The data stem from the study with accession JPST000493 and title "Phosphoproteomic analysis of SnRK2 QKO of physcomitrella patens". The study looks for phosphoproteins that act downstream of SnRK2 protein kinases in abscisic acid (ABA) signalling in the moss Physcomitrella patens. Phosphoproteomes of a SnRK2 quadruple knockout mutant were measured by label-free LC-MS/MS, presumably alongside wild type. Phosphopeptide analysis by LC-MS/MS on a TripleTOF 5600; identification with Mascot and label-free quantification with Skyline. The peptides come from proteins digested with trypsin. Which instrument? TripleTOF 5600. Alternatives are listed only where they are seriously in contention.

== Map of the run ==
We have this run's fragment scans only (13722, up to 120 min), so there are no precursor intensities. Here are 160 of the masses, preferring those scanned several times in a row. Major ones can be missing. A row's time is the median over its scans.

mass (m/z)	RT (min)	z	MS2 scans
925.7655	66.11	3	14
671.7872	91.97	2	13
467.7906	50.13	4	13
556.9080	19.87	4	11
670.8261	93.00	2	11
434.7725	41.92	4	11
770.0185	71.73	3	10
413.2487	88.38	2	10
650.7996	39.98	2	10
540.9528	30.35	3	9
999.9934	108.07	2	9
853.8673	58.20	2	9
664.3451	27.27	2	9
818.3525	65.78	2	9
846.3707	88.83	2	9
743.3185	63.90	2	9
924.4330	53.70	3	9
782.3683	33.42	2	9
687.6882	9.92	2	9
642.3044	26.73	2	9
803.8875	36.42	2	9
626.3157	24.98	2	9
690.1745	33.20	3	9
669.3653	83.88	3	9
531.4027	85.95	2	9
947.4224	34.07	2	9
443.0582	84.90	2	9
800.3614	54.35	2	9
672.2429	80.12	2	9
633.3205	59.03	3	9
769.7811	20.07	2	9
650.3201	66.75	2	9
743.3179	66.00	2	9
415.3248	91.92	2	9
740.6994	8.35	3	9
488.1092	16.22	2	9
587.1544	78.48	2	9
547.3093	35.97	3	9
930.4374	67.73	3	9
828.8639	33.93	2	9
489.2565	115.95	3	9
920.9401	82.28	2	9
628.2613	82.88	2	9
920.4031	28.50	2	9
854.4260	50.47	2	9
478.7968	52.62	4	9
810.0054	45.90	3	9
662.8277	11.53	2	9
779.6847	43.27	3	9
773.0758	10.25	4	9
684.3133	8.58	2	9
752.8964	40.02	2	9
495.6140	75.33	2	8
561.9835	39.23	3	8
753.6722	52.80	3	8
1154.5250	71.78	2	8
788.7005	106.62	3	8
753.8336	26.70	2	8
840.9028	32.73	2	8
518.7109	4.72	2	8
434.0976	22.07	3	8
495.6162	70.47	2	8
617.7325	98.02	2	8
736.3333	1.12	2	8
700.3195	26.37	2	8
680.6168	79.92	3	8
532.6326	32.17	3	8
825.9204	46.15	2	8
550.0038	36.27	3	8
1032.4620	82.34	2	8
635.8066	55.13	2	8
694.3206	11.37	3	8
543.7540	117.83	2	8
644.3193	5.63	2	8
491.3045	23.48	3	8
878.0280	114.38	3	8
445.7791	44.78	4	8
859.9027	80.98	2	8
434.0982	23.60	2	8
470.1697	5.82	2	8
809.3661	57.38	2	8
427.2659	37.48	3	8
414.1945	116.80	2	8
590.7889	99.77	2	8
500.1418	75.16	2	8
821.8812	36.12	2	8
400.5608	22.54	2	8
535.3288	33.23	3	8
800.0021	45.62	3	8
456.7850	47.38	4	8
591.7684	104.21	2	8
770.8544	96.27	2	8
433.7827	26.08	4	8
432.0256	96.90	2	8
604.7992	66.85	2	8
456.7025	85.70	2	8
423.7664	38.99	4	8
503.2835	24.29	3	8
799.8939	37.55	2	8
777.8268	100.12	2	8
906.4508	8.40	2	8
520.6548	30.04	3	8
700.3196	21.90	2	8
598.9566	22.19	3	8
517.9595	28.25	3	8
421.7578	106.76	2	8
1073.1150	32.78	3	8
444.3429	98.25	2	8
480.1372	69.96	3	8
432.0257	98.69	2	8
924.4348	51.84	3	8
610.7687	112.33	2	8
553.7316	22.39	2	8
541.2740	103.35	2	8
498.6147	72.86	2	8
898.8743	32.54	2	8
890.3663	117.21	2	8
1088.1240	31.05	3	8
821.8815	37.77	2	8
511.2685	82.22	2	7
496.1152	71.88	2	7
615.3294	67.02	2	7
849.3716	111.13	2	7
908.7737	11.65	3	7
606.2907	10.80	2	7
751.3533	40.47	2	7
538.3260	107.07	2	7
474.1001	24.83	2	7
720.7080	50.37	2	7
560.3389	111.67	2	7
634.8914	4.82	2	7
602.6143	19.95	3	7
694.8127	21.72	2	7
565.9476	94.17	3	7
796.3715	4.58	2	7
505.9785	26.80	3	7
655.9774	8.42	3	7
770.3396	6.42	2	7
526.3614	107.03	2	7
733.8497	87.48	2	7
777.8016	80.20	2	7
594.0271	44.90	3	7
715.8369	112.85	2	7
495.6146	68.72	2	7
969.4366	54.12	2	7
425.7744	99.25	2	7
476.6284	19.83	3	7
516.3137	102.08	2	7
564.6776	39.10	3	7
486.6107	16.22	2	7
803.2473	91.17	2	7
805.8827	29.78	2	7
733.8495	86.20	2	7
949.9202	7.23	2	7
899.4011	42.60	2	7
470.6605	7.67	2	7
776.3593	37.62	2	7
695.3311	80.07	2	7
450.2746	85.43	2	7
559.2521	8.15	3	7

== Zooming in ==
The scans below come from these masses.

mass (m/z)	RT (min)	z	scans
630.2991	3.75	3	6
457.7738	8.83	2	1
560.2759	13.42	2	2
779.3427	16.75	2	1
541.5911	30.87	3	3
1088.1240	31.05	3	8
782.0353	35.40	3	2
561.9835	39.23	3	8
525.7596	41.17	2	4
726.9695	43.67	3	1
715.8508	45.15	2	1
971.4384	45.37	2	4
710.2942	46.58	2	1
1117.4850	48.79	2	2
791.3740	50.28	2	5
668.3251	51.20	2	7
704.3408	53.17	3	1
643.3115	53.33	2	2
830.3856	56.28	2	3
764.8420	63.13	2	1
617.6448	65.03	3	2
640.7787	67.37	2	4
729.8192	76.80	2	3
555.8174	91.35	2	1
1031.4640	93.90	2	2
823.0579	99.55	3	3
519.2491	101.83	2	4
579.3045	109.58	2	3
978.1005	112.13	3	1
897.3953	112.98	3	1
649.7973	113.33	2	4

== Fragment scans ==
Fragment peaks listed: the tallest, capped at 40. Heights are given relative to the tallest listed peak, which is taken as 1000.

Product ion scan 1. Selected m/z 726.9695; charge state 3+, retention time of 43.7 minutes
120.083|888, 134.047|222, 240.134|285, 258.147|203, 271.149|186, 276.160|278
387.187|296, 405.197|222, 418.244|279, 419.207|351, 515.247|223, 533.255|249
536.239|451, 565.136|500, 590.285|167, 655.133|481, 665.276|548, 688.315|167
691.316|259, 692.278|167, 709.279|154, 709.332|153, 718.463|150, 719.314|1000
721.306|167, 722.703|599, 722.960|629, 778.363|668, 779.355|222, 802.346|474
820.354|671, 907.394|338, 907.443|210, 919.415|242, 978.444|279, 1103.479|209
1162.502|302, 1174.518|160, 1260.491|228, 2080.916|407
What each peak is:
y2 276.160
y3 405.197
y4 536.239
y5 665.276
y6 778.363
y7 907.394
y8 978.444
y10 1260.491
b3 419.207
b4 533.255
b6 719.314
b7 820.354
b8 919.415
y2-H2O 258.147
y3-H2O 387.187
y10-H3PO4 1162.502
b7-H2O 802.346
b10-H3PO4 1103.479
b11-H3PO4 1174.518
a6 691.316
precursor-NH3(3+) 721.306
imm. F 120.083
Possible peptides: {"RFDNGETVS(+79.97)DAELEMEEK": "99%"}

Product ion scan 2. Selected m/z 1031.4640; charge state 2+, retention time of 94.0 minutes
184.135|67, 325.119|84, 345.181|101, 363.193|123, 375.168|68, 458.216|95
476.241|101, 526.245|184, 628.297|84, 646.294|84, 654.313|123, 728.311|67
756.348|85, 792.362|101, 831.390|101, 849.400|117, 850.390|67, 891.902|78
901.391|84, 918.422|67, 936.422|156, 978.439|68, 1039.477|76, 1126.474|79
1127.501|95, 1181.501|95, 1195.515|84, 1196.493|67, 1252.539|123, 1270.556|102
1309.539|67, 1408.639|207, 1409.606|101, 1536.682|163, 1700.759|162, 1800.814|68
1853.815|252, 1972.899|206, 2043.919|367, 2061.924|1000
What each peak is:
y4 363.193
y5 526.245
y6 654.313
y10 1039.477
y13 1270.556
b5 476.241
b8 792.362
b9 849.400
b10 936.422
b13 1195.515
b14 1309.539
b15 1408.639
b16 1536.682
b18 1800.814
b20 1972.899
y4-H2O 345.181
y8-NH3 850.390
y12-NH3 1196.493
y13-H2O 1252.539
b5-H2O 458.216
b7-H2O 646.294
b9-H2O 831.390
b10-H2O 918.422
b19-H2O 1853.815
precursor 2061.924
Possible peptides: {"TATTTSTQGSSGDNVQYTATA": "99%"}

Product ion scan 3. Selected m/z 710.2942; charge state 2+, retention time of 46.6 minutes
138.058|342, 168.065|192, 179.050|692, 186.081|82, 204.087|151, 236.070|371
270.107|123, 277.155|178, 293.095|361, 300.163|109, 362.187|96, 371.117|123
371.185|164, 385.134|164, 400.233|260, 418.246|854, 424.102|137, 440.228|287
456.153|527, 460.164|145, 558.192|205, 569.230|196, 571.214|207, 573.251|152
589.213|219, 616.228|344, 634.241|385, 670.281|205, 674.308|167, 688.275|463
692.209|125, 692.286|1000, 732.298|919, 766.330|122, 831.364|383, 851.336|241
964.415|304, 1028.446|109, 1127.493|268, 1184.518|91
What each peak is:
y1 179.050
y2 236.070
y3 293.095
y4 456.153
y5 569.230
y6 732.298
y7 831.364
b5 460.164
b6 589.213
b7 688.275
b8 851.336
b9 964.415
b10 1127.493
b11 1184.518
b4-H2O 371.117
b7-H2O 670.281
int(YL) 277.155
Possible peptides: {"DGSEAEVYLYGGC(+57.02)": "90%"}

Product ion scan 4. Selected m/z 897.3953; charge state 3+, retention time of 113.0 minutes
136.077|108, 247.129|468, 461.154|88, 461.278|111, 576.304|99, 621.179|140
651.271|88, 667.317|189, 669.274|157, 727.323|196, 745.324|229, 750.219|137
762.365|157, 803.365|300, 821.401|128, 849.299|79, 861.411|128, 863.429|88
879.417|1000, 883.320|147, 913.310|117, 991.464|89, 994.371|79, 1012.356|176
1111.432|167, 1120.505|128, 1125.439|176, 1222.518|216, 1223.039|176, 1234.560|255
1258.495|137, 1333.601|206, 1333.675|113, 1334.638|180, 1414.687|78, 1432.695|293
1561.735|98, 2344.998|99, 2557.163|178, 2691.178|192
What each peak is:
y2 247.129
y10 1258.495
b4 461.278
b5 576.304
b7 762.365
b8 863.429
b10 991.464
b11 1120.505
b12 1234.560
b13 1333.601
b14 1432.695
b15 1561.735
b21 2344.998
b23 2557.163
y9-H2O 1111.432
b14-H2O 1414.687
int(SDEE) 461.154
imm. Y 136.077
Possible peptides: {"VTFLDGETGAENVVEC(+57.02)SDEEYVLD": "99%"}

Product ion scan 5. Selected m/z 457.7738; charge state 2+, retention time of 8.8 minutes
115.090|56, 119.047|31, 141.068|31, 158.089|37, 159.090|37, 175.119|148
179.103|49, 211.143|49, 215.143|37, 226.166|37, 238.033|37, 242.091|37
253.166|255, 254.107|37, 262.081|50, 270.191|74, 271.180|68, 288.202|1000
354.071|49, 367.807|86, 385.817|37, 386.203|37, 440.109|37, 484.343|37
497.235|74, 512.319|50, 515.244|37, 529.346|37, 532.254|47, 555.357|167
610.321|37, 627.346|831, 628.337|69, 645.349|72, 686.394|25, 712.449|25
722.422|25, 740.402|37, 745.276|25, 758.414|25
What each peak is:
y1 175.119
y2 288.202
y5 645.349
b2 270.191
b4 512.319
b5 627.346
y2-NH3 271.180
y3-NH3 386.203
y4-NH3 515.244
y5-NH3 628.337
b2-NH3 253.166
b5-NH3 610.321
b6-H2O 722.422
Possible peptides: {"LRLEDLR": "95%"}

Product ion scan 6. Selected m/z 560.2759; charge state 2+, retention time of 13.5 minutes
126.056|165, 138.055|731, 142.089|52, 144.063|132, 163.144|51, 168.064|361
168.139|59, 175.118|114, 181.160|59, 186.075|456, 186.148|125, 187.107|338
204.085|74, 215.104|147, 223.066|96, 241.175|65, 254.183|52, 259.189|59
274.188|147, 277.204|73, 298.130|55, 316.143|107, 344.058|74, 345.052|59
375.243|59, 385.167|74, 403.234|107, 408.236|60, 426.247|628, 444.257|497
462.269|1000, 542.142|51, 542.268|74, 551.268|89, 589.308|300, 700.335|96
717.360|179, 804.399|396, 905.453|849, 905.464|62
What each peak is:
y1 175.118
y2 274.188
y3 403.234
y4 589.308
y5 717.360
y6 804.399
y7 905.453
b2 215.104
y5-NH3 700.335
b4-H2O 385.167
a2 187.107
precursor-H2O(2+) 551.268
Possible peptides: {"DVTSQWEVR": "99%"}

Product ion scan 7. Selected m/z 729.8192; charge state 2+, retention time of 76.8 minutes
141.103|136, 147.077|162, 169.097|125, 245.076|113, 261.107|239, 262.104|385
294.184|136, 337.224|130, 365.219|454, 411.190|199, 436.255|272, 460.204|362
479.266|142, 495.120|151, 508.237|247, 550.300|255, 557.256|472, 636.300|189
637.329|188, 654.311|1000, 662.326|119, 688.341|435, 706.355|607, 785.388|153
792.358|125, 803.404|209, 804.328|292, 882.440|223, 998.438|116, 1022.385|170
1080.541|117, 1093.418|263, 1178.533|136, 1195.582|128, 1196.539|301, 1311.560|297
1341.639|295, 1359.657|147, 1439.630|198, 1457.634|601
What each peak is: nothing assigned
Possible peptides: no reliable match

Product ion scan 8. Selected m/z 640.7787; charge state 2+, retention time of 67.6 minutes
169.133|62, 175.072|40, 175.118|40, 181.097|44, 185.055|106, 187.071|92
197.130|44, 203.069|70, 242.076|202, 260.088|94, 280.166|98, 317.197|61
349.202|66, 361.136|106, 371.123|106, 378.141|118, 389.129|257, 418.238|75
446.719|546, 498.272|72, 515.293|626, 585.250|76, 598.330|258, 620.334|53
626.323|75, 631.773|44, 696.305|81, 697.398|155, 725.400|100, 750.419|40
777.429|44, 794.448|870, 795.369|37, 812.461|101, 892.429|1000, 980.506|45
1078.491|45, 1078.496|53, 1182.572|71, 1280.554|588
What each peak is:
y1 175.118
y3 317.197
y4 418.238
y5 515.293
y6 696.305
y7 795.369
y8 892.429
y8(2+) 446.719
y10 1078.491
b2 203.069
b3 260.088
b4 389.129
b6 585.250
y5-NH3 498.272
y6-H3PO4 598.330
y7-H3PO4 697.398
y7-H3PO4(2+) 349.202
y8-H3PO4 794.448
y10-H3PO4 980.506
b2-H2O 185.055
b3-H2O 242.076
b4-H2O 371.123
a2 175.072
a4 361.136
precursor-H2O(2+) 631.773
precursor 1280.554
int(PV-CO) 169.133
int(GE) 187.071
int(PV) 197.130
int(PVT(+79.97)) 378.141
Possible peptides: {"DSGEPVT(+79.97)PTAAR": "99%"}

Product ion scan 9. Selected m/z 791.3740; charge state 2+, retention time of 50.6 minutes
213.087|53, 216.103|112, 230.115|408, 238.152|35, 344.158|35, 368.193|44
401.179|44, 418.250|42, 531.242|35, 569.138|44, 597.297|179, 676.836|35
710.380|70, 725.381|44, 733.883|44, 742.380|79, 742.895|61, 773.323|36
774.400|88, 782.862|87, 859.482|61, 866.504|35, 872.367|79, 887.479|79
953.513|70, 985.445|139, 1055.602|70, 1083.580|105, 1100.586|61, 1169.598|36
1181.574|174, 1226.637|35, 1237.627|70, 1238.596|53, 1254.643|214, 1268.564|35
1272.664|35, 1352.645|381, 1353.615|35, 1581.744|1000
What each peak is:
y2 230.115
y3 344.158
y4 401.179
y6 597.297
y7 710.380
y9 953.513
y10 1100.586
b7 872.367
b8 985.445
b10 1181.574
b11 1238.596
b12 1352.645
y2-NH3 213.087
y11-H3PO4 1169.598
b7-H3PO4 774.400
b8-H3PO4 887.479
b10-H3PO4 1083.580
b12-H3PO4 1254.643
precursor-H3PO4(2+) 742.380
precursor-NH3(2+) 782.862
precursor 1581.744
int(PVGN) 368.193
Possible peptides: {"SQVS(+79.97)FSRLPVGNPN": "95%"}

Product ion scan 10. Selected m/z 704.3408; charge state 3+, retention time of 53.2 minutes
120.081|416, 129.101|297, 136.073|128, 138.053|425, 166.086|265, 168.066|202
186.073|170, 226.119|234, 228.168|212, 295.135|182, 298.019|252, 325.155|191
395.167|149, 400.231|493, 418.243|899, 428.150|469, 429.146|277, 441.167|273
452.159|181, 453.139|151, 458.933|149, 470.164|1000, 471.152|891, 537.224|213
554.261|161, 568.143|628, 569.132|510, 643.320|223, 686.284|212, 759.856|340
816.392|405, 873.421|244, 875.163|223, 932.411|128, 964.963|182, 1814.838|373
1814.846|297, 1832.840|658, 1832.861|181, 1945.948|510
What each peak is:
y1 166.086
b2 228.168
b3 395.167
b14(2+) 759.856
b15(2+) 816.392
b16(2+) 873.421
b17 1832.861
b18 1945.948
b9-H2O 932.411
b17-H2O 1814.846
b18-NH3(2+) 964.963
int(PDNNL) 554.261
imm. F 120.081
Possible peptides: {"VKS(+79.97)PQASATKPDNNLNSLF": "50%", "VKSPQAS(+79.97)ATKPDNNLNSLF": "5%", "something else": "45%"}
These differ only in where the modification sits.

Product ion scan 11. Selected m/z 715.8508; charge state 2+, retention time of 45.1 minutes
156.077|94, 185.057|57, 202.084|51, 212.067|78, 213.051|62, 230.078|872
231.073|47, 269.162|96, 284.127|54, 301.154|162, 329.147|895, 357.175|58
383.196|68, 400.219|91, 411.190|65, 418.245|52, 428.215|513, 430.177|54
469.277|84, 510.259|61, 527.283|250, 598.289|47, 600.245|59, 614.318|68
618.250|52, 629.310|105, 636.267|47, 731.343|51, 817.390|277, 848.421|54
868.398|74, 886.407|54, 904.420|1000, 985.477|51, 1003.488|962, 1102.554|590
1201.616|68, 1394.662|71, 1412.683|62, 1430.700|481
What each peak is:
y1 156.077
y2 269.162
y4 469.277
y5 629.310
y7 817.390
y8 904.420
y9 1003.488
y10 1102.554
y11 1201.616
b2 230.078
b3 329.147
b4 428.215
b5 527.283
b6 614.318
y8-H2O 886.407
y9-H2O 985.477
b2-H2O 212.067
b2-NH3 213.051
b4-NH3 411.190
b5-NH3 510.259
a2 202.084
a3 301.154
a4 400.219
precursor 1430.700
Possible peptides: {"DNVVVSTSC(+57.02)SLLH": "99%"}

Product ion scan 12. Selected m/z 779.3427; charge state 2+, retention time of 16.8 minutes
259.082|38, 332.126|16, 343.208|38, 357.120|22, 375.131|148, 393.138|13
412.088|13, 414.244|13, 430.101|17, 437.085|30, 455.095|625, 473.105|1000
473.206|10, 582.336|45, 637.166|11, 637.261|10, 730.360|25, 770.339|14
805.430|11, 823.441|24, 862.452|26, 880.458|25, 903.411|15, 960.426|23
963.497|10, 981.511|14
What each peak is:
y3 343.208
y4 414.244
y6 582.336
y9 823.441
y10 880.458
y11 981.511
b3 430.101
y9-H2O 805.430
y10-H2O 862.452
y11-H2O 963.497
b3-H3PO4 332.126
b3-H2O 412.088
b6-H3PO4 637.261
precursor-H2O(2+) 770.339
Possible peptides: {"FDS(+79.97)FTGPGSPAAPAR": "75%", "FDSFTGPGS(+79.97)PAAPAR": "10%"}
These differ only in where the modification sits.

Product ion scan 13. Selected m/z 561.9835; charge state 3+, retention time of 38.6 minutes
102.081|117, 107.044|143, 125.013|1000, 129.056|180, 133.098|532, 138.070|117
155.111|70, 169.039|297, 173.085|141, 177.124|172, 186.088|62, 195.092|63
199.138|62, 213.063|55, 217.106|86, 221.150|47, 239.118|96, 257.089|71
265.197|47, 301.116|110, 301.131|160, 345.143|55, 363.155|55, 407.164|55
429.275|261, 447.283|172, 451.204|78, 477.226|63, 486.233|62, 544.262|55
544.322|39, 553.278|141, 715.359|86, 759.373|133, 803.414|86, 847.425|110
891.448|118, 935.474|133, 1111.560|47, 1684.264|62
What each peak is: nothing assigned
Possible peptides: no reliable match

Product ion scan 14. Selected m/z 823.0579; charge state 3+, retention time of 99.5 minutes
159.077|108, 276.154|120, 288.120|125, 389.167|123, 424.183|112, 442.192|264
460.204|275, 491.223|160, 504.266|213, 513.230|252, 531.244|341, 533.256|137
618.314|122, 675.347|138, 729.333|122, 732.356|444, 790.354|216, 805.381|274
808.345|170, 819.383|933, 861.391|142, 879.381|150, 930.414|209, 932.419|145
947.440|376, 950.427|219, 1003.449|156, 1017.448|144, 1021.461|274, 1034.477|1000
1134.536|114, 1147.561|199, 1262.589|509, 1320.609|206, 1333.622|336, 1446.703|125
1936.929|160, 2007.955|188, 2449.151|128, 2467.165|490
What each peak is:
y2 276.154
y4 504.266
y5 618.314
y6 732.356
y7 819.383
y8 947.440
y9 1034.477
y10 1147.561
y11 1262.589
y12 1333.622
y13 1446.703
y19 1936.929
y20 2007.955
b2 159.077
b3 288.120
b4 389.167
b5 460.204
b6 531.244
b9 808.345
b10 879.381
b11 950.427
b12 1021.461
b13 1134.536
b15 1320.609
y8-NH3 930.414
y9-NH3 1017.448
b5-H2O 442.192
b6-H2O 513.230
b10-H2O 861.391
b11-H2O 932.419
b12-H2O 1003.449
precursor 2467.165
Possible peptides: {"SAETAAGGYAAALADLSQSNNDLEK": "99%"}

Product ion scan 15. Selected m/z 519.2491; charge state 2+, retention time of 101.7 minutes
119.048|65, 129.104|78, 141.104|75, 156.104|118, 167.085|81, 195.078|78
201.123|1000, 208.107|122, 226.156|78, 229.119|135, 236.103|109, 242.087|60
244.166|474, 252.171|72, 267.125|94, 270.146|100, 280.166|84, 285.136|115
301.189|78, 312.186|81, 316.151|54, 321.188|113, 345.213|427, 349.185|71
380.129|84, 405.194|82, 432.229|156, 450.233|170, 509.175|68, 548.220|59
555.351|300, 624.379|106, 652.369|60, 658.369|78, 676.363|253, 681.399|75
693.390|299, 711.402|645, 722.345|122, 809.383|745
What each peak is:
y2 244.166
y3 345.213
y5 555.351
y6 722.345
y7 809.383
y7(2+) 405.194
b2 229.119
b3 316.151
y1-H2O 129.104
y2-H2O 226.156
y6-H3PO4 624.379
y7-H3PO4 711.402
a2 201.123
Possible peptides: {"DLSS(+79.97)PITPK": "99%"}

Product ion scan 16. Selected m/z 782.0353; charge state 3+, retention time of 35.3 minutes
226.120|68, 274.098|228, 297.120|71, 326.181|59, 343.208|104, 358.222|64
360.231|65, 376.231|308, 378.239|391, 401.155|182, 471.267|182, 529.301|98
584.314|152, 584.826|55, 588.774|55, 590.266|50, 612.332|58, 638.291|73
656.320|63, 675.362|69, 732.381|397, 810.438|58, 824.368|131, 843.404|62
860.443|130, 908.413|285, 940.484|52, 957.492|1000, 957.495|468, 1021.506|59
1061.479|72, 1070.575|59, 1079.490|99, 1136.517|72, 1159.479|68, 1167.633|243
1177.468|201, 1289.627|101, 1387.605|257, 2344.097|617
What each peak is:
y3 343.208
y5 471.267
y7 675.362
y8 732.381
y9 860.443
y10 957.492
y11 1070.575
y12 1167.633
y12(2+) 584.314
b11 1177.468
b13 1387.605
y3-NH3 326.181
y9-NH3 843.404
b8-H3PO4 824.368
b11-H3PO4 1079.490
b12-H3PO4(2+) 588.774
b13-H3PO4 1289.627
precursor 2344.097
int(PQ) 226.120
Possible peptides: {"FS(+79.97)PHTNSAPSAPLPQGGFGAPAR": "55%", "FSPHTNS(+79.97)APSAPLPQGGFGAPAR": "20%", "FSPHT(+79.97)NSAPSAPLPQGGFGAPAR": "10%"}
These differ only in where the modification sits.

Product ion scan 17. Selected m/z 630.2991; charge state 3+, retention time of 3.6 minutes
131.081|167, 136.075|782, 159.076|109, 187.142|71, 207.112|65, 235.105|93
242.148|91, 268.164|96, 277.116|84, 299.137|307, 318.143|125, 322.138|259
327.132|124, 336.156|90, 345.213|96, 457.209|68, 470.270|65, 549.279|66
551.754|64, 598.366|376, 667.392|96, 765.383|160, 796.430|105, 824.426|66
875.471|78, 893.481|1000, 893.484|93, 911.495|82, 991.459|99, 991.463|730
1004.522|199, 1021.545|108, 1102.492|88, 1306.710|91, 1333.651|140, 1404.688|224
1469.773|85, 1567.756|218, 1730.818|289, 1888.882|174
What each peak is:
y3 345.213
y5 598.366
y8 991.459
y11 1333.651
y12 1404.688
y13 1567.756
y14 1730.818
b2 159.076
b3 322.138
y6-H3PO4 667.392
y7-H3PO4 796.430
y8-H3PO4 893.484
y9-H3PO4 1021.545
y9-NH3 1102.492
y9-NH3(2+) 551.754
y12-H3PO4 1306.710
y13-H3PO4 1469.773
a2 131.081
precursor 1888.882
int(AY-CO) 207.112
int(AY) 235.105
int(LQ) 242.148
int(YY-CO) 299.137
int(YAT-H2O) 318.143
int(YY) 327.132
int(YAT) 336.156
imm. Y 136.075
Possible peptides: {"SAYYATLQPES(+79.97)PRPTK": "99%"}

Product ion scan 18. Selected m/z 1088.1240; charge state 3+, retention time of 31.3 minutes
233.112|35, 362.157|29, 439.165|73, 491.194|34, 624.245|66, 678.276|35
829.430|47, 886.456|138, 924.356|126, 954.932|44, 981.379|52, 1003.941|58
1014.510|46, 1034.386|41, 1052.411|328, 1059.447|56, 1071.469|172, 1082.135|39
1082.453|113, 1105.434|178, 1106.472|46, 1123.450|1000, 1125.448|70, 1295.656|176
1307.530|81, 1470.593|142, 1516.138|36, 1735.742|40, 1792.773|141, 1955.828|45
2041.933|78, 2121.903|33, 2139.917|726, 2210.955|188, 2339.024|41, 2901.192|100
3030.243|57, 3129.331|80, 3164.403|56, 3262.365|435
What each peak is:
y2 233.112
y3 362.157
y4 491.194
y7 829.430
y8 886.456
y10 1014.510
y13 1295.656
y17 1735.742
y18 1792.773
y19 1955.828
y21 2139.917
y22 2210.955
y24 2339.024
b3 439.165
b6 624.245
b10 924.356
b11 981.379
b12 1052.411
b13 1123.450
b15 1307.530
b16 1470.593
b31 2901.192
b32 3030.243
b33 3129.331
y21-H3PO4 2041.933
y21-H2O 2121.903
b12-H2O 1034.386
b13-CH4SO 1059.447
b13-H2O 1105.434
precursor-H2O(3+) 1082.135
precursor-NH3(3+) 1082.453
precursor 3262.365
Possible peptides: {"M(+15.99)YQGGAGGGEGAAPSYGGTDS(+79.97)PPSGAGPKIEEVD": "90%", "M(+15.99)YQGGAGGGEGAAPSYGGT(+79.97)DSPPSGAGPKIEEVD": "10%"}
These differ only in where the modification sits.

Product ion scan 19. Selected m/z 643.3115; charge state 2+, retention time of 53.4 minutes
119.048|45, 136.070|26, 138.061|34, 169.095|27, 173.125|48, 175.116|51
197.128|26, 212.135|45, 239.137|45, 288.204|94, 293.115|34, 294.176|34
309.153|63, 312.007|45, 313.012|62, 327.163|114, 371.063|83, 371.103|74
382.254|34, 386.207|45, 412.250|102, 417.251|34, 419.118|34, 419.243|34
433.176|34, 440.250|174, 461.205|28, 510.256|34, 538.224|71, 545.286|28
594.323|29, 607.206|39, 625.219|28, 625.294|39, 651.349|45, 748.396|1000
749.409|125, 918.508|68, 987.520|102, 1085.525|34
What each peak is:
y1 175.116
y2 288.204
y3 417.251
y5 651.349
y6 748.396
y8 918.508
b5 538.224
y9-H3PO4 987.520
b4-H3PO4 327.163
b5-H3PO4 440.250
a2 173.125
precursor-H3PO4(2+) 594.323
int(YE) 293.115
int(PAYE) 461.205
Possible peptides: {"SIS(+79.97)GLPAYEIR": "90%", "S(+79.97)ISGLPAYEIR": "10%"}
These differ only in where the modification sits.

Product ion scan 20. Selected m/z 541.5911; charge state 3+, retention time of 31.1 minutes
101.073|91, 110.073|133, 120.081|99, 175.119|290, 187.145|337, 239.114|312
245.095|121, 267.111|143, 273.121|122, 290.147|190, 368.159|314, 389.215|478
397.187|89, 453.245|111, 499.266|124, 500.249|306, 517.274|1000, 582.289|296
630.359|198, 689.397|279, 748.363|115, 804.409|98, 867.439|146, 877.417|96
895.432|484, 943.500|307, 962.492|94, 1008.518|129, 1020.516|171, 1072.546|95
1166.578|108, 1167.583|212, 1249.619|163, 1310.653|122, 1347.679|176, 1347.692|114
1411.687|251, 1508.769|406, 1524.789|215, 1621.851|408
What each peak is:
y1 175.119
y2 290.147
y3 389.215
y4 517.274
y5 630.359
b4 453.245
b5 582.289
y2-NH3 273.121
y4-H2O 499.266
y4-NH3 500.249
y8-H3PO4 943.500
y9-H3PO4 1072.546
y11-H3PO4 1310.653
b7-H3PO4 748.363
b8-H3PO4 895.432
b9-H3PO4 1008.518
a2 187.145
int(TH) 239.114
int(HE) 267.111
int(THE) 368.159
imm. H 110.073
imm. F 120.081
Possible peptides: {"TLTHEPS(+79.97)FIQVDR": "99%"}

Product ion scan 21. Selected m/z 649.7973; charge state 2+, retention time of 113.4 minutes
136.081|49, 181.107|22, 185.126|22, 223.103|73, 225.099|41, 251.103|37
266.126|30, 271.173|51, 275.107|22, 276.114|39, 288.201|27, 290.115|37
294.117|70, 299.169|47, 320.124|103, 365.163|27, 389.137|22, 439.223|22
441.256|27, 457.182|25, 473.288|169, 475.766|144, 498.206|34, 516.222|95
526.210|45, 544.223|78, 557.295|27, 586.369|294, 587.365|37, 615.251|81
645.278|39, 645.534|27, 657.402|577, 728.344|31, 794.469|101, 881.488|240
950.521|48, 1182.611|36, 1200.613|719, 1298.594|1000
What each peak is:
y2 288.201
y4 473.288
y5 586.369
y6 657.402
y7 794.469
y8 881.488
y8(2+) 441.256
b2 251.103
y2-NH3 271.173
y9-H3PO4 950.521
y9-H3PO4(2+) 475.766
y10-H3PO4(2+) 557.295
b3-H3PO4 320.124
b5-H3PO4 544.223
b6-H3PO4 615.251
b7-H3PO4 728.344
precursor 1298.594
int(SH) 225.099
Possible peptides: {"SYS(+79.97)SHALGQLR": "99%"}

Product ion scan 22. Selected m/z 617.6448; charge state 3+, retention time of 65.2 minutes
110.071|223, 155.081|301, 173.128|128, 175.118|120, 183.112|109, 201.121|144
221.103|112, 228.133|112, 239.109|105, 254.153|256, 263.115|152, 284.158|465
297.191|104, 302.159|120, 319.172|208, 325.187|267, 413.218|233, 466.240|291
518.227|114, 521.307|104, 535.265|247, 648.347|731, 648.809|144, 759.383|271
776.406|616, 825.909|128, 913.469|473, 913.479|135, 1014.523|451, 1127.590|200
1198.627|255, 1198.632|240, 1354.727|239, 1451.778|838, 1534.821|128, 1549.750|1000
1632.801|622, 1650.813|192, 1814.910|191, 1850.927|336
What each peak is:
y1 175.118
y3 319.172
y4 466.240
y11(2+) 648.809
y14 1549.750
y15 1650.813
y15(2+) 825.909
b2 201.121
y5-H3PO4 535.265
y6-H3PO4 648.347
y7-H3PO4 776.406
y8-H3PO4 913.469
y9-H3PO4 1014.523
y10-H3PO4 1127.590
y11-H3PO4 1198.632
y13-H3PO4 1354.727
y14-H3PO4 1451.778
y15-H2O 1632.801
b2-H2O 183.112
b3-H2O 284.158
a2 173.128
int(PG) 155.081
int(GVA) 228.133
int(PGVA) 325.187
imm. H 110.071
Possible peptides: {"LSTPGVALTHQLS(+79.97)FGSR": "99%"}

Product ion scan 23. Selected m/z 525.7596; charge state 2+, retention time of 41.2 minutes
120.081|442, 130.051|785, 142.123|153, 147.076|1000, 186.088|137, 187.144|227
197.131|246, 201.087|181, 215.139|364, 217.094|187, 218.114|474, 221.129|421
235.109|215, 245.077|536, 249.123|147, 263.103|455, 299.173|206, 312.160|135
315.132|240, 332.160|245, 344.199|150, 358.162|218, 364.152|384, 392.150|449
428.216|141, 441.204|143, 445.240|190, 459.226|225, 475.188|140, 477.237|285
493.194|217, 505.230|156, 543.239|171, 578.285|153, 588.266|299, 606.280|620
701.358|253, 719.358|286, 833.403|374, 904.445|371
What each peak is:
y1 147.076
y2 218.114
y3 332.160
y4 445.240
b2 215.139
b4 477.237
b5 606.280
b6 719.358
b7 833.403
b8 904.445
y1-NH3 130.051
y2-NH3 201.087
y3-NH3 315.132
y4-NH3 428.216
b2-H2O 197.131
b3-H2O 344.199
b4-H2O 459.226
b5-H2O 588.266
b6-H2O 701.358
a2 187.144
a5 578.285
int(NA) 186.088
int(TF-CO) 221.129
int(FD-CO) 235.109
int(DE) 245.077
int(TF) 249.123
int(FD) 263.103
int(INA) 299.173
int(DEI) 358.162
int(TFD) 364.152
int(TFDE) 493.194
int(FDEI) 505.230
imm. F 120.081
Possible peptides: {"LTFDEINAQ": "99%"}

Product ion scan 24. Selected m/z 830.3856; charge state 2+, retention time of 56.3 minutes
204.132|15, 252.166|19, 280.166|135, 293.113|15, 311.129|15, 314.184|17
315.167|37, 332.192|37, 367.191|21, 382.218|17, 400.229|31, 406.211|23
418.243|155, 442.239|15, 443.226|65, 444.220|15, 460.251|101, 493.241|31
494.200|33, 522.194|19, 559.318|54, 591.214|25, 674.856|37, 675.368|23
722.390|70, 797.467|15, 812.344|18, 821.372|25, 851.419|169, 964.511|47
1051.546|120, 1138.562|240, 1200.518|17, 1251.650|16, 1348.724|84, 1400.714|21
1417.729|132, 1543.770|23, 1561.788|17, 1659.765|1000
What each peak is:
y2 204.132
y3 332.192
y4 460.251
y5 559.318
y6 722.390
y7 851.419
y8 964.511
y9 1051.546
y10 1138.562
y11 1251.650
y12 1348.724
y12(2+) 674.856
b5 522.194
b11 1200.518
y3-NH3 315.167
y4-H2O 442.239
y4-NH3 443.226
y13-H3PO4 1417.729
b4-H3PO4 311.129
b6-H2O 591.214
a5 494.200
precursor-H2O(2+) 821.372
precursor 1659.765
int(EY) 293.113
Possible peptides: {"GSS(+79.97)PLSSIEYVQQGK": "85%", "GS(+79.97)SPLSSIEYVQQGK": "15%"}
These differ only in where the modification sits.

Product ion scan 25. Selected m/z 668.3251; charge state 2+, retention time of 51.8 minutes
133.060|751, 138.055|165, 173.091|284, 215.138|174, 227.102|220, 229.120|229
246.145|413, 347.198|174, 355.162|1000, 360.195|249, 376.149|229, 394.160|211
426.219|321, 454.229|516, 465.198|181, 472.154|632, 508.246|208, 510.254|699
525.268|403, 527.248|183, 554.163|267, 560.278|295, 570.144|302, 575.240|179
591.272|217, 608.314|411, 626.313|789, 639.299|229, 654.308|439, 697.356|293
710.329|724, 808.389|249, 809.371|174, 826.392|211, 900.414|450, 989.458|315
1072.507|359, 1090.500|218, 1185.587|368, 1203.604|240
What each peak is:
y1 133.060
y2 246.145
y3 347.198
y4 510.254
y5 639.299
y6 710.329
b2 173.091
b5 527.248
b6 626.313
b7 697.356
b8 826.392
b9 989.458
b10 1090.500
b11 1203.604
y2-NH3 229.120
b6-H2O 608.314
b8-H2O 808.389
b8-NH3 809.371
b10-H2O 1072.507
b11-H2O 1185.587
int(TL) 215.138
int(PE) 227.102
int(PEQ) 355.162
int(EYT-H2O) 376.149
int(EYT) 394.160
int(PEQV) 454.229
int(AEYT) 465.198
int(PEQVA) 525.268
int(PEQVAE) 654.308
Possible peptides: {"ATPEQVAEYTLN": "99%"}

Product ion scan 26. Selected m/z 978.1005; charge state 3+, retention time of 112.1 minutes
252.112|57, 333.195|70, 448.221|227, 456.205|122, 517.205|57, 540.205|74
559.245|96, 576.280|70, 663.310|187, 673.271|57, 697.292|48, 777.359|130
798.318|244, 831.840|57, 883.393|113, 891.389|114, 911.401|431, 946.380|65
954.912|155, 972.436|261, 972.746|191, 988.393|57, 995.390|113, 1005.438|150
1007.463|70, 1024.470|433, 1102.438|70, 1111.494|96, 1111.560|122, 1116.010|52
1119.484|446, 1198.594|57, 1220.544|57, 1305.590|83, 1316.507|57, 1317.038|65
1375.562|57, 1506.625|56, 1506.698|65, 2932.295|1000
What each peak is:
y2 333.195
y3 448.221
y4 576.280
y5 663.310
y6 777.359
y7 891.389
y8 1005.438
y9 1119.484
y11 1305.590
y17(2+) 954.912
b2 252.112
b8 798.318
b9 911.401
b9(2+) 456.205
b10 1024.470
y4-NH3 559.245
y20-H2O(2+) 1116.010
b10-NH3 1007.463
precursor-NH3(3+) 972.436
precursor 2932.295
int(SQDW) 517.205
Possible peptides: {"HNSSNSGNILSSNNNSSVNNNNSQDWK": "99%"}

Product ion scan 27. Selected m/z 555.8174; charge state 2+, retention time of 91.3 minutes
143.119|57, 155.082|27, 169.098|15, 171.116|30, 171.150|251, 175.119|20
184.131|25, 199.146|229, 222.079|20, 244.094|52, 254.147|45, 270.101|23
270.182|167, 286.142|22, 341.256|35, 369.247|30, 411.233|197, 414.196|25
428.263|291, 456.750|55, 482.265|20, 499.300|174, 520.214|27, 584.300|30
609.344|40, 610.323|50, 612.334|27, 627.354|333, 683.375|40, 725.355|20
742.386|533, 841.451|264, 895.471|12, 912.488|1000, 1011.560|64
What each peak is:
y1 175.119
y4 428.263
y5 499.300
y6 627.354
y7 742.386
y8 841.451
y9 912.488
y9(2+) 456.750
y10 1011.560
b2 199.146
b3 270.182
b4 369.247
b6 612.334
b7 683.375
y4-NH3 411.233
y5-NH3 482.265
y6-NH3 610.323
y7-NH3 725.355
y9-NH3 895.471
a2 171.150
a4 341.256
int(PG) 155.082
int(AP) 169.098
int(DQ) 244.094
int(AVD) 286.142
int(AVDQ) 414.196
Possible peptides: {"VVAVDQAPGVR": "99%"}

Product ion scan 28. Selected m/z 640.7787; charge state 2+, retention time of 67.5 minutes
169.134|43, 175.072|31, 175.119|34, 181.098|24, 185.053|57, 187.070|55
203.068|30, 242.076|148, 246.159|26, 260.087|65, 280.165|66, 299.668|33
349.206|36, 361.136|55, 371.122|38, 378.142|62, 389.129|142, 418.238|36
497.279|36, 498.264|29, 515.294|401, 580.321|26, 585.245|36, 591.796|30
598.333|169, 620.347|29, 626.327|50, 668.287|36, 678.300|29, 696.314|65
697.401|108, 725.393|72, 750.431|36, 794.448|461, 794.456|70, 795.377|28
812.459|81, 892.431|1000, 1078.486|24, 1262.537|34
The same precursor as scan 8 and at about the same time. Recurring here: scan 8's b6, y1, y4, y5, y6, y7, y8 and y10.
What each peak is:
y1 175.119
y2 246.159
y4 418.238
y5 515.294
y6 696.314
y7 795.377
y8 892.431
y10 1078.486
b2 203.068
b3 260.087
b4 389.129
b6 585.245
y5-H2O 497.279
y5-NH3 498.264
y6-H3PO4 598.333
y6-H2O 678.300
y6-H3PO4(2+) 299.668
y7-H3PO4 697.401
y7-H3PO4(2+) 349.206
y8-H3PO4 794.448
b2-H2O 185.053
b3-H2O 242.076
b4-H2O 371.122
b7-H3PO4 668.287
a2 175.072
a4 361.136
precursor-H3PO4(2+) 591.796
int(GE) 187.070
int(PVT(+79.97)) 378.142
Possible peptides: {"DSGEPVT(+79.97)PTAAR": "99%"}

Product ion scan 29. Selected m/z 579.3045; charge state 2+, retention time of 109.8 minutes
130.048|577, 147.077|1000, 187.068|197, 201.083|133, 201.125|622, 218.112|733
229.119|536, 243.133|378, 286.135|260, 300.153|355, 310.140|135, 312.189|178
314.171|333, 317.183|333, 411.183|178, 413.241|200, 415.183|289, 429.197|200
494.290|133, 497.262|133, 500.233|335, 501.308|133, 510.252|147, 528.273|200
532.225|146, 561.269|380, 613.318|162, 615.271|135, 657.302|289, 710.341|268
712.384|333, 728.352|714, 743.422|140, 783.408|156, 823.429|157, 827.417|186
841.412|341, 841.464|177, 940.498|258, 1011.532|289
What each peak is:
y1 147.077
y2 218.112
y3 317.183
y5 501.308
y7 743.422
b2 229.119
b3 286.135
b4 415.183
b5 528.273
b6 657.302
b7 728.352
b9 940.498
b10 1011.532
y1-NH3 130.048
y2-NH3 201.083
y3-NH3 300.153
y4-NH3 413.241
y6-NH3 613.318
b5-H2O 510.252
b7-H2O 710.341
b8-H2O 823.429
a2 201.125
int(EI) 243.133
int(IEA) 314.171
int(GEIE) 429.197
Possible peptides: {"DLGEIEAIVAQ": "99%"}

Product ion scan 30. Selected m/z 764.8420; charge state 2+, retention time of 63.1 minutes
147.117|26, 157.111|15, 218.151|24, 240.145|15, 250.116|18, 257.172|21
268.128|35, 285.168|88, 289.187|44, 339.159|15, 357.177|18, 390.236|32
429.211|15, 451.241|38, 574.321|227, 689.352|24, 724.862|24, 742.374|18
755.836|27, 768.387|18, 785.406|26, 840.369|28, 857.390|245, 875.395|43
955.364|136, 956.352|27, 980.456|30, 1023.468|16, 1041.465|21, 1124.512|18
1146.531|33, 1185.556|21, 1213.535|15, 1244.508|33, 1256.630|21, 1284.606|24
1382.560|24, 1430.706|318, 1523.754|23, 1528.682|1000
What each peak is:
y2 218.151
y3 289.187
y4 390.236
y6 574.321
y7 689.352
y10 980.456
y12 1244.508
b2 285.168
b8 955.364
b13 1382.560
y12-H3PO4 1146.531
b4-H3PO4 451.241
b7-H3PO4 742.374
b8-H3PO4 857.390
b10-H3PO4 1041.465
b13-H3PO4 1284.606
a2 257.172
precursor-H2O(2+) 755.836
precursor 1528.682
int(PSTA) 357.177
Possible peptides: {"RQPS(+79.97)GAYDPSTAAK": "99%"}

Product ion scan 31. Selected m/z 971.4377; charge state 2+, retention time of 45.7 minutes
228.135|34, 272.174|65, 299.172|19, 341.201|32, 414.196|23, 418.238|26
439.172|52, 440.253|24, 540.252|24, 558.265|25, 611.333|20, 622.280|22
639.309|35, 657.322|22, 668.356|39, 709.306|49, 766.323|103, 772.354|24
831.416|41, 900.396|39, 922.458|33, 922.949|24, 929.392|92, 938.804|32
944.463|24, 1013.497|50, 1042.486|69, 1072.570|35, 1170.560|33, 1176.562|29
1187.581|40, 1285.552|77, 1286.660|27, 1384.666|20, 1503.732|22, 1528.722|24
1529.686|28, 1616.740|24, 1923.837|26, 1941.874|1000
What each peak is:
y2 272.174
y3 439.172
y6 709.306
y7 766.323
y8 929.392
y9 1042.486
y12 1285.552
b2 228.135
b3 299.172
b4 414.196
b7 657.322
b8 772.354
b10 900.396
b11 1013.497
b12 1176.562
b16 1503.732
y6-H3PO4 611.333
y7-H3PO4 668.356
y8-H3PO4 831.416
y11-H3PO4 1072.570
y12-H3PO4 1187.581
y13-H3PO4 1286.660
y17-H3PO4 1616.740
b6-H2O 540.252
b7-H2O 639.309
precursor-H3PO4(2+) 922.458
precursor 1941.874
Possible peptides: {"NLADGSVDGALYGGNVS(+79.97)PR": "99%"}

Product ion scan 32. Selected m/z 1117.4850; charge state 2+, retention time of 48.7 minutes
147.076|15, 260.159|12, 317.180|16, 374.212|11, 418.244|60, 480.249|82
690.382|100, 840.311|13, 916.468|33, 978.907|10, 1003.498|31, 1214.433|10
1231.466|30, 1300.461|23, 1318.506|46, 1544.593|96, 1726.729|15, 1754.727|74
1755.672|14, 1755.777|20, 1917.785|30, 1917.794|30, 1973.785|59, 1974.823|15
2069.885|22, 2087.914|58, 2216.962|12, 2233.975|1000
What each peak is:
y1 147.076
y2 260.159
y3 317.180
y4 480.249
y6 690.382
y8 916.468
y9 1003.498
b8 840.311
b11 1231.466
b12 1318.506
b14 1544.593
b16 1754.727
b17 1917.785
b18 1974.823
b19 2087.914
b11-NH3 1214.433
b12-H2O 1300.461
b18-H2O(2+) 978.907
b19-H2O 2069.885
a16 1726.729
precursor 2233.975
Possible peptides: {"NDNSHGTNFEDSPEPIYGIQ": "90%"}

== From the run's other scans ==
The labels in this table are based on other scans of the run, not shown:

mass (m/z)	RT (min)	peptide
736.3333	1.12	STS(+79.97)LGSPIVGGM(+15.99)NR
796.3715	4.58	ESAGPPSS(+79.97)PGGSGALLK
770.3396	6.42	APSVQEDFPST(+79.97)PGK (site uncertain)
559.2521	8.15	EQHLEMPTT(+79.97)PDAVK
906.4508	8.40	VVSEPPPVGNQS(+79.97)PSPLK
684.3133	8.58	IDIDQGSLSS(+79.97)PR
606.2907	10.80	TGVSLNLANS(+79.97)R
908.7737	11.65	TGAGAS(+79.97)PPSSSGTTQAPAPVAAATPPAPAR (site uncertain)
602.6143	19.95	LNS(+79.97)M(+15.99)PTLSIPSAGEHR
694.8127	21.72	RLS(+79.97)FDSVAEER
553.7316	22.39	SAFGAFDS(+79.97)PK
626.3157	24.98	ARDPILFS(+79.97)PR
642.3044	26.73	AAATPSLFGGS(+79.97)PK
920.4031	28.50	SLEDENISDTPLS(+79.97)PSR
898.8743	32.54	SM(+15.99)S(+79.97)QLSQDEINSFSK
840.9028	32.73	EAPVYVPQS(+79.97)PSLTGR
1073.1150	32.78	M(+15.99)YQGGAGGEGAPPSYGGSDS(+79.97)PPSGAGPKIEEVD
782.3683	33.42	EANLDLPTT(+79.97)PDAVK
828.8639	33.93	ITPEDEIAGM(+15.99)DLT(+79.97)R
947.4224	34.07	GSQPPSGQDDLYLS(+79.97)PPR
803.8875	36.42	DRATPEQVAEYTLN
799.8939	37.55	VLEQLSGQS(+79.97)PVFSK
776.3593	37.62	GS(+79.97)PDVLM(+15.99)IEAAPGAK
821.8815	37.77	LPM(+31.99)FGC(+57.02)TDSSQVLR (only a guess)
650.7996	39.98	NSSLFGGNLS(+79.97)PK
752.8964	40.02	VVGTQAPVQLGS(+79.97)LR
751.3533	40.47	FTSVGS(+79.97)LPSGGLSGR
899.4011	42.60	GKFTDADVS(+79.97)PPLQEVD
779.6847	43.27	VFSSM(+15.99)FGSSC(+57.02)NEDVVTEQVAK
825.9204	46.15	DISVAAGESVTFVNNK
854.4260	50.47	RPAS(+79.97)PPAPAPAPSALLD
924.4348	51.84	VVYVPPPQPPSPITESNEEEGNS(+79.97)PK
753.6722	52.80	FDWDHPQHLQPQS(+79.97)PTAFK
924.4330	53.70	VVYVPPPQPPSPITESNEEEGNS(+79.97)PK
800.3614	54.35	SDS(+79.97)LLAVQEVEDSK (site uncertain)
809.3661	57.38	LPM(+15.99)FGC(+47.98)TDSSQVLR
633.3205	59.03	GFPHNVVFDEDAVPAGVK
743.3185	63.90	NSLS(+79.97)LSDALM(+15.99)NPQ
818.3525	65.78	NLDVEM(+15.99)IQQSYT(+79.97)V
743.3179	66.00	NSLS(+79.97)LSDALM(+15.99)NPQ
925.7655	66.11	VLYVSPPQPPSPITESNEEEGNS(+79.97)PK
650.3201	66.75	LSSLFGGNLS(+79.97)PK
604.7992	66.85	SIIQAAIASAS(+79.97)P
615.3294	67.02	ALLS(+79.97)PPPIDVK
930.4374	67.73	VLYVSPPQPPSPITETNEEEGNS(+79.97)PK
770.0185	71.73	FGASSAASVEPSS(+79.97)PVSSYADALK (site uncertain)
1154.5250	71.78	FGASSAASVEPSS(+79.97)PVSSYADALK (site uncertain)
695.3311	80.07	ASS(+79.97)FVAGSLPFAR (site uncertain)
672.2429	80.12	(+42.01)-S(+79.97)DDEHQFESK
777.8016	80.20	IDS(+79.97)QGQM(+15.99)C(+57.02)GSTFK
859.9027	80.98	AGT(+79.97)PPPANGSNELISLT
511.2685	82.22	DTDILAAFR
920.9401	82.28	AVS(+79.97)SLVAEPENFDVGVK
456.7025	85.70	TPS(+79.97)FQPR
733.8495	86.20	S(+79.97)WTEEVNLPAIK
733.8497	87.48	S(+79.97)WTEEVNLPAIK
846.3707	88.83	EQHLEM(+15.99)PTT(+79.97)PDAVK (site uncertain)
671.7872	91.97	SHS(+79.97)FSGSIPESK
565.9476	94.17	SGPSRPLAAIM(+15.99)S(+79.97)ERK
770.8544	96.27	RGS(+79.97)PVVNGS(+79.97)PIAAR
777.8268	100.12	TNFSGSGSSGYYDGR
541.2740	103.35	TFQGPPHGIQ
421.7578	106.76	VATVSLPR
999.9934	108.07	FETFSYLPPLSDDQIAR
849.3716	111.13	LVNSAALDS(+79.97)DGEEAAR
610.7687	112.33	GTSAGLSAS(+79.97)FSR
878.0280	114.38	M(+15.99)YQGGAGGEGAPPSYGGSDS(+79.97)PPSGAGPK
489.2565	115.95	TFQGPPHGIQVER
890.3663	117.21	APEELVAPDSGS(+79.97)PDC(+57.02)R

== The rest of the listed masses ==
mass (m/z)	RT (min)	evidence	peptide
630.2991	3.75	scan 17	SAYYATLQPES(+79.97)PRPTK
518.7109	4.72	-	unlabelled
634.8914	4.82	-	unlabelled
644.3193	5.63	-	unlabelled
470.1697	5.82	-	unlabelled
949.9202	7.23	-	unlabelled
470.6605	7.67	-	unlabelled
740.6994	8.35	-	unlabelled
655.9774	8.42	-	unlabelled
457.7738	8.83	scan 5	LRLEDLR
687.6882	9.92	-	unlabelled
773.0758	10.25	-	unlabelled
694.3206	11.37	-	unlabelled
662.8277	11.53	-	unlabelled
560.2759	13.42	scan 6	DVTSQWEVR
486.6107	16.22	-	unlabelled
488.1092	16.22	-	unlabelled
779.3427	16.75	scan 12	FDS(+79.97)FTGPGSPAAPAR (site uncertain)
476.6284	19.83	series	probably an ethoxylated polymer, one of a series 44.026 Da apart in neutral mass
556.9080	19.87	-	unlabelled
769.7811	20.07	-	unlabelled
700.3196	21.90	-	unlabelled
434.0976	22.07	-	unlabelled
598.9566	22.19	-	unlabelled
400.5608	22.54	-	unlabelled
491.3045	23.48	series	probably an ethoxylated polymer, one of a series 44.026 Da apart in neutral mass
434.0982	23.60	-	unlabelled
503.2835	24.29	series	probably an ethoxylated polymer, one of a series 44.026 Da apart in neutral mass
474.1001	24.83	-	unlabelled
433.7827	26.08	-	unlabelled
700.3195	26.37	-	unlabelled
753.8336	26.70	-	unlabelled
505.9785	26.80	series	probably an ethoxylated polymer, one of a series 44.026 Da apart in neutral mass
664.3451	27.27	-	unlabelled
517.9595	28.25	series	probably an ethoxylated polymer, one of a series 44.026 Da apart in neutral mass
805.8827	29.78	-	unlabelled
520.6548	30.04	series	probably an ethoxylated polymer, one of a series 44.026 Da apart in neutral mass
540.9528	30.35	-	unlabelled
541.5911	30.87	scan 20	TLTHEPS(+79.97)FIQVDR
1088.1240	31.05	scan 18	M(+15.99)YQGGAGGGEGAAPSYGGTDS(+79.97)PPSGAGPKIEEVD (site uncertain)
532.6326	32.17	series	probably an ethoxylated polymer, one of a series 44.026 Da apart in neutral mass
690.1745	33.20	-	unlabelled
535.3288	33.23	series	probably an ethoxylated polymer, one of a series 44.026 Da apart in neutral mass
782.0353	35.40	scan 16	FS(+79.97)PHTNSAPSAPLPQGGFGAPAR (site uncertain)
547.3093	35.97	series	probably an ethoxylated polymer, one of a series 44.026 Da apart in neutral mass
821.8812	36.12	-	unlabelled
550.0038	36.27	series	probably an ethoxylated polymer, one of a series 44.026 Da apart in neutral mass
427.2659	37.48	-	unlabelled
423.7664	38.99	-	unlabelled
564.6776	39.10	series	probably an ethoxylated polymer, one of a series 44.026 Da apart in neutral mass
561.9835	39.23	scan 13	probably an ethoxylated polymer, one of a series 44.026 Da apart in neutral mass
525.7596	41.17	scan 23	LTFDEINAQ
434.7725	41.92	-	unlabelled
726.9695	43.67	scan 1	RFDNGETVS(+79.97)DAELEMEEK
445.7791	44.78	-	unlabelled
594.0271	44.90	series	probably an ethoxylated polymer, one of a series 44.026 Da apart in neutral mass
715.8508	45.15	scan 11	DNVVVSTSC(+57.02)SLLH
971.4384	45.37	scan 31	NLADGSVDGALYGGNVS(+79.97)PR
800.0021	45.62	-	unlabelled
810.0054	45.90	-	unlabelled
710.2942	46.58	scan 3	DGSEAEVYLYGGC(+57.02)
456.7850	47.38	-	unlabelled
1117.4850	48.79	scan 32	NDNSHGTNFEDSPEPIYGIQ
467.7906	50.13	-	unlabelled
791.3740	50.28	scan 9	SQVS(+79.97)FSRLPVGNPN
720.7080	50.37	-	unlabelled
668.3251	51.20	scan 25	ATPEQVAEYTLN
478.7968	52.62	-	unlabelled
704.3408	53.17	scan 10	VKS(+79.97)PQASATKPDNNLNSLF (uncertain)
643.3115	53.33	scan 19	SIS(+79.97)GLPAYEIR (site uncertain)
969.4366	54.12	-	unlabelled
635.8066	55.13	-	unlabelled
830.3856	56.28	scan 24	GSS(+79.97)PLSSIEYVQQGK (site uncertain)
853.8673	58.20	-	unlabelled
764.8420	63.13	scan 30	RQPS(+79.97)GAYDPSTAAK
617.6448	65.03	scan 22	LSTPGVALTHQLS(+79.97)FGSR
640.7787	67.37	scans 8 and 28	DSGEPVT(+79.97)PTAAR
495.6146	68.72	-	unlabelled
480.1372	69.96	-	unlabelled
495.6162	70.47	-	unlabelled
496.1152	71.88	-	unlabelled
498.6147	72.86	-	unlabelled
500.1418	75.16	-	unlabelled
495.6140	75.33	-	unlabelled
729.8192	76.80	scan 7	unlabelled
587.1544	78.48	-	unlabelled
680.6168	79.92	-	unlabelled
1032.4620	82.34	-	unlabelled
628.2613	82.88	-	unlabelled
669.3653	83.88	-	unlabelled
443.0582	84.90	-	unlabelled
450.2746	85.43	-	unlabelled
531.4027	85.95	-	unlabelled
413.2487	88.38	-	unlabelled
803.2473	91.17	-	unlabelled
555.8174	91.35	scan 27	VVAVDQAPGVR
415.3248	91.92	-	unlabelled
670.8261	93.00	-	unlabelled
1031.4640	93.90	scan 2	TATTTSTQGSSGDNVQYTATA
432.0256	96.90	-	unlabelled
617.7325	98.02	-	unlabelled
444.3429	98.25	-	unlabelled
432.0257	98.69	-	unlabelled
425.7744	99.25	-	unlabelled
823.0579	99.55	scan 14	SAETAAGGYAAALADLSQSNNDLEK
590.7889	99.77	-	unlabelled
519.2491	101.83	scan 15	DLSS(+79.97)PITPK
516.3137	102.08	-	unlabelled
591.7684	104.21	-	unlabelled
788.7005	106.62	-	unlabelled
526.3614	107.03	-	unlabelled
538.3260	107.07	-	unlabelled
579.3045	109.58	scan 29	DLGEIEAIVAQ
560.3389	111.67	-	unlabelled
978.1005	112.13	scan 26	HNSSNSGNILSSNNNSSVNNNNSQDWK
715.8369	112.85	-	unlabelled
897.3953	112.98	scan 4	VTFLDGETGAENVVEC(+57.02)SDEEYVLD
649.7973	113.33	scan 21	SYS(+79.97)SHALGQLR
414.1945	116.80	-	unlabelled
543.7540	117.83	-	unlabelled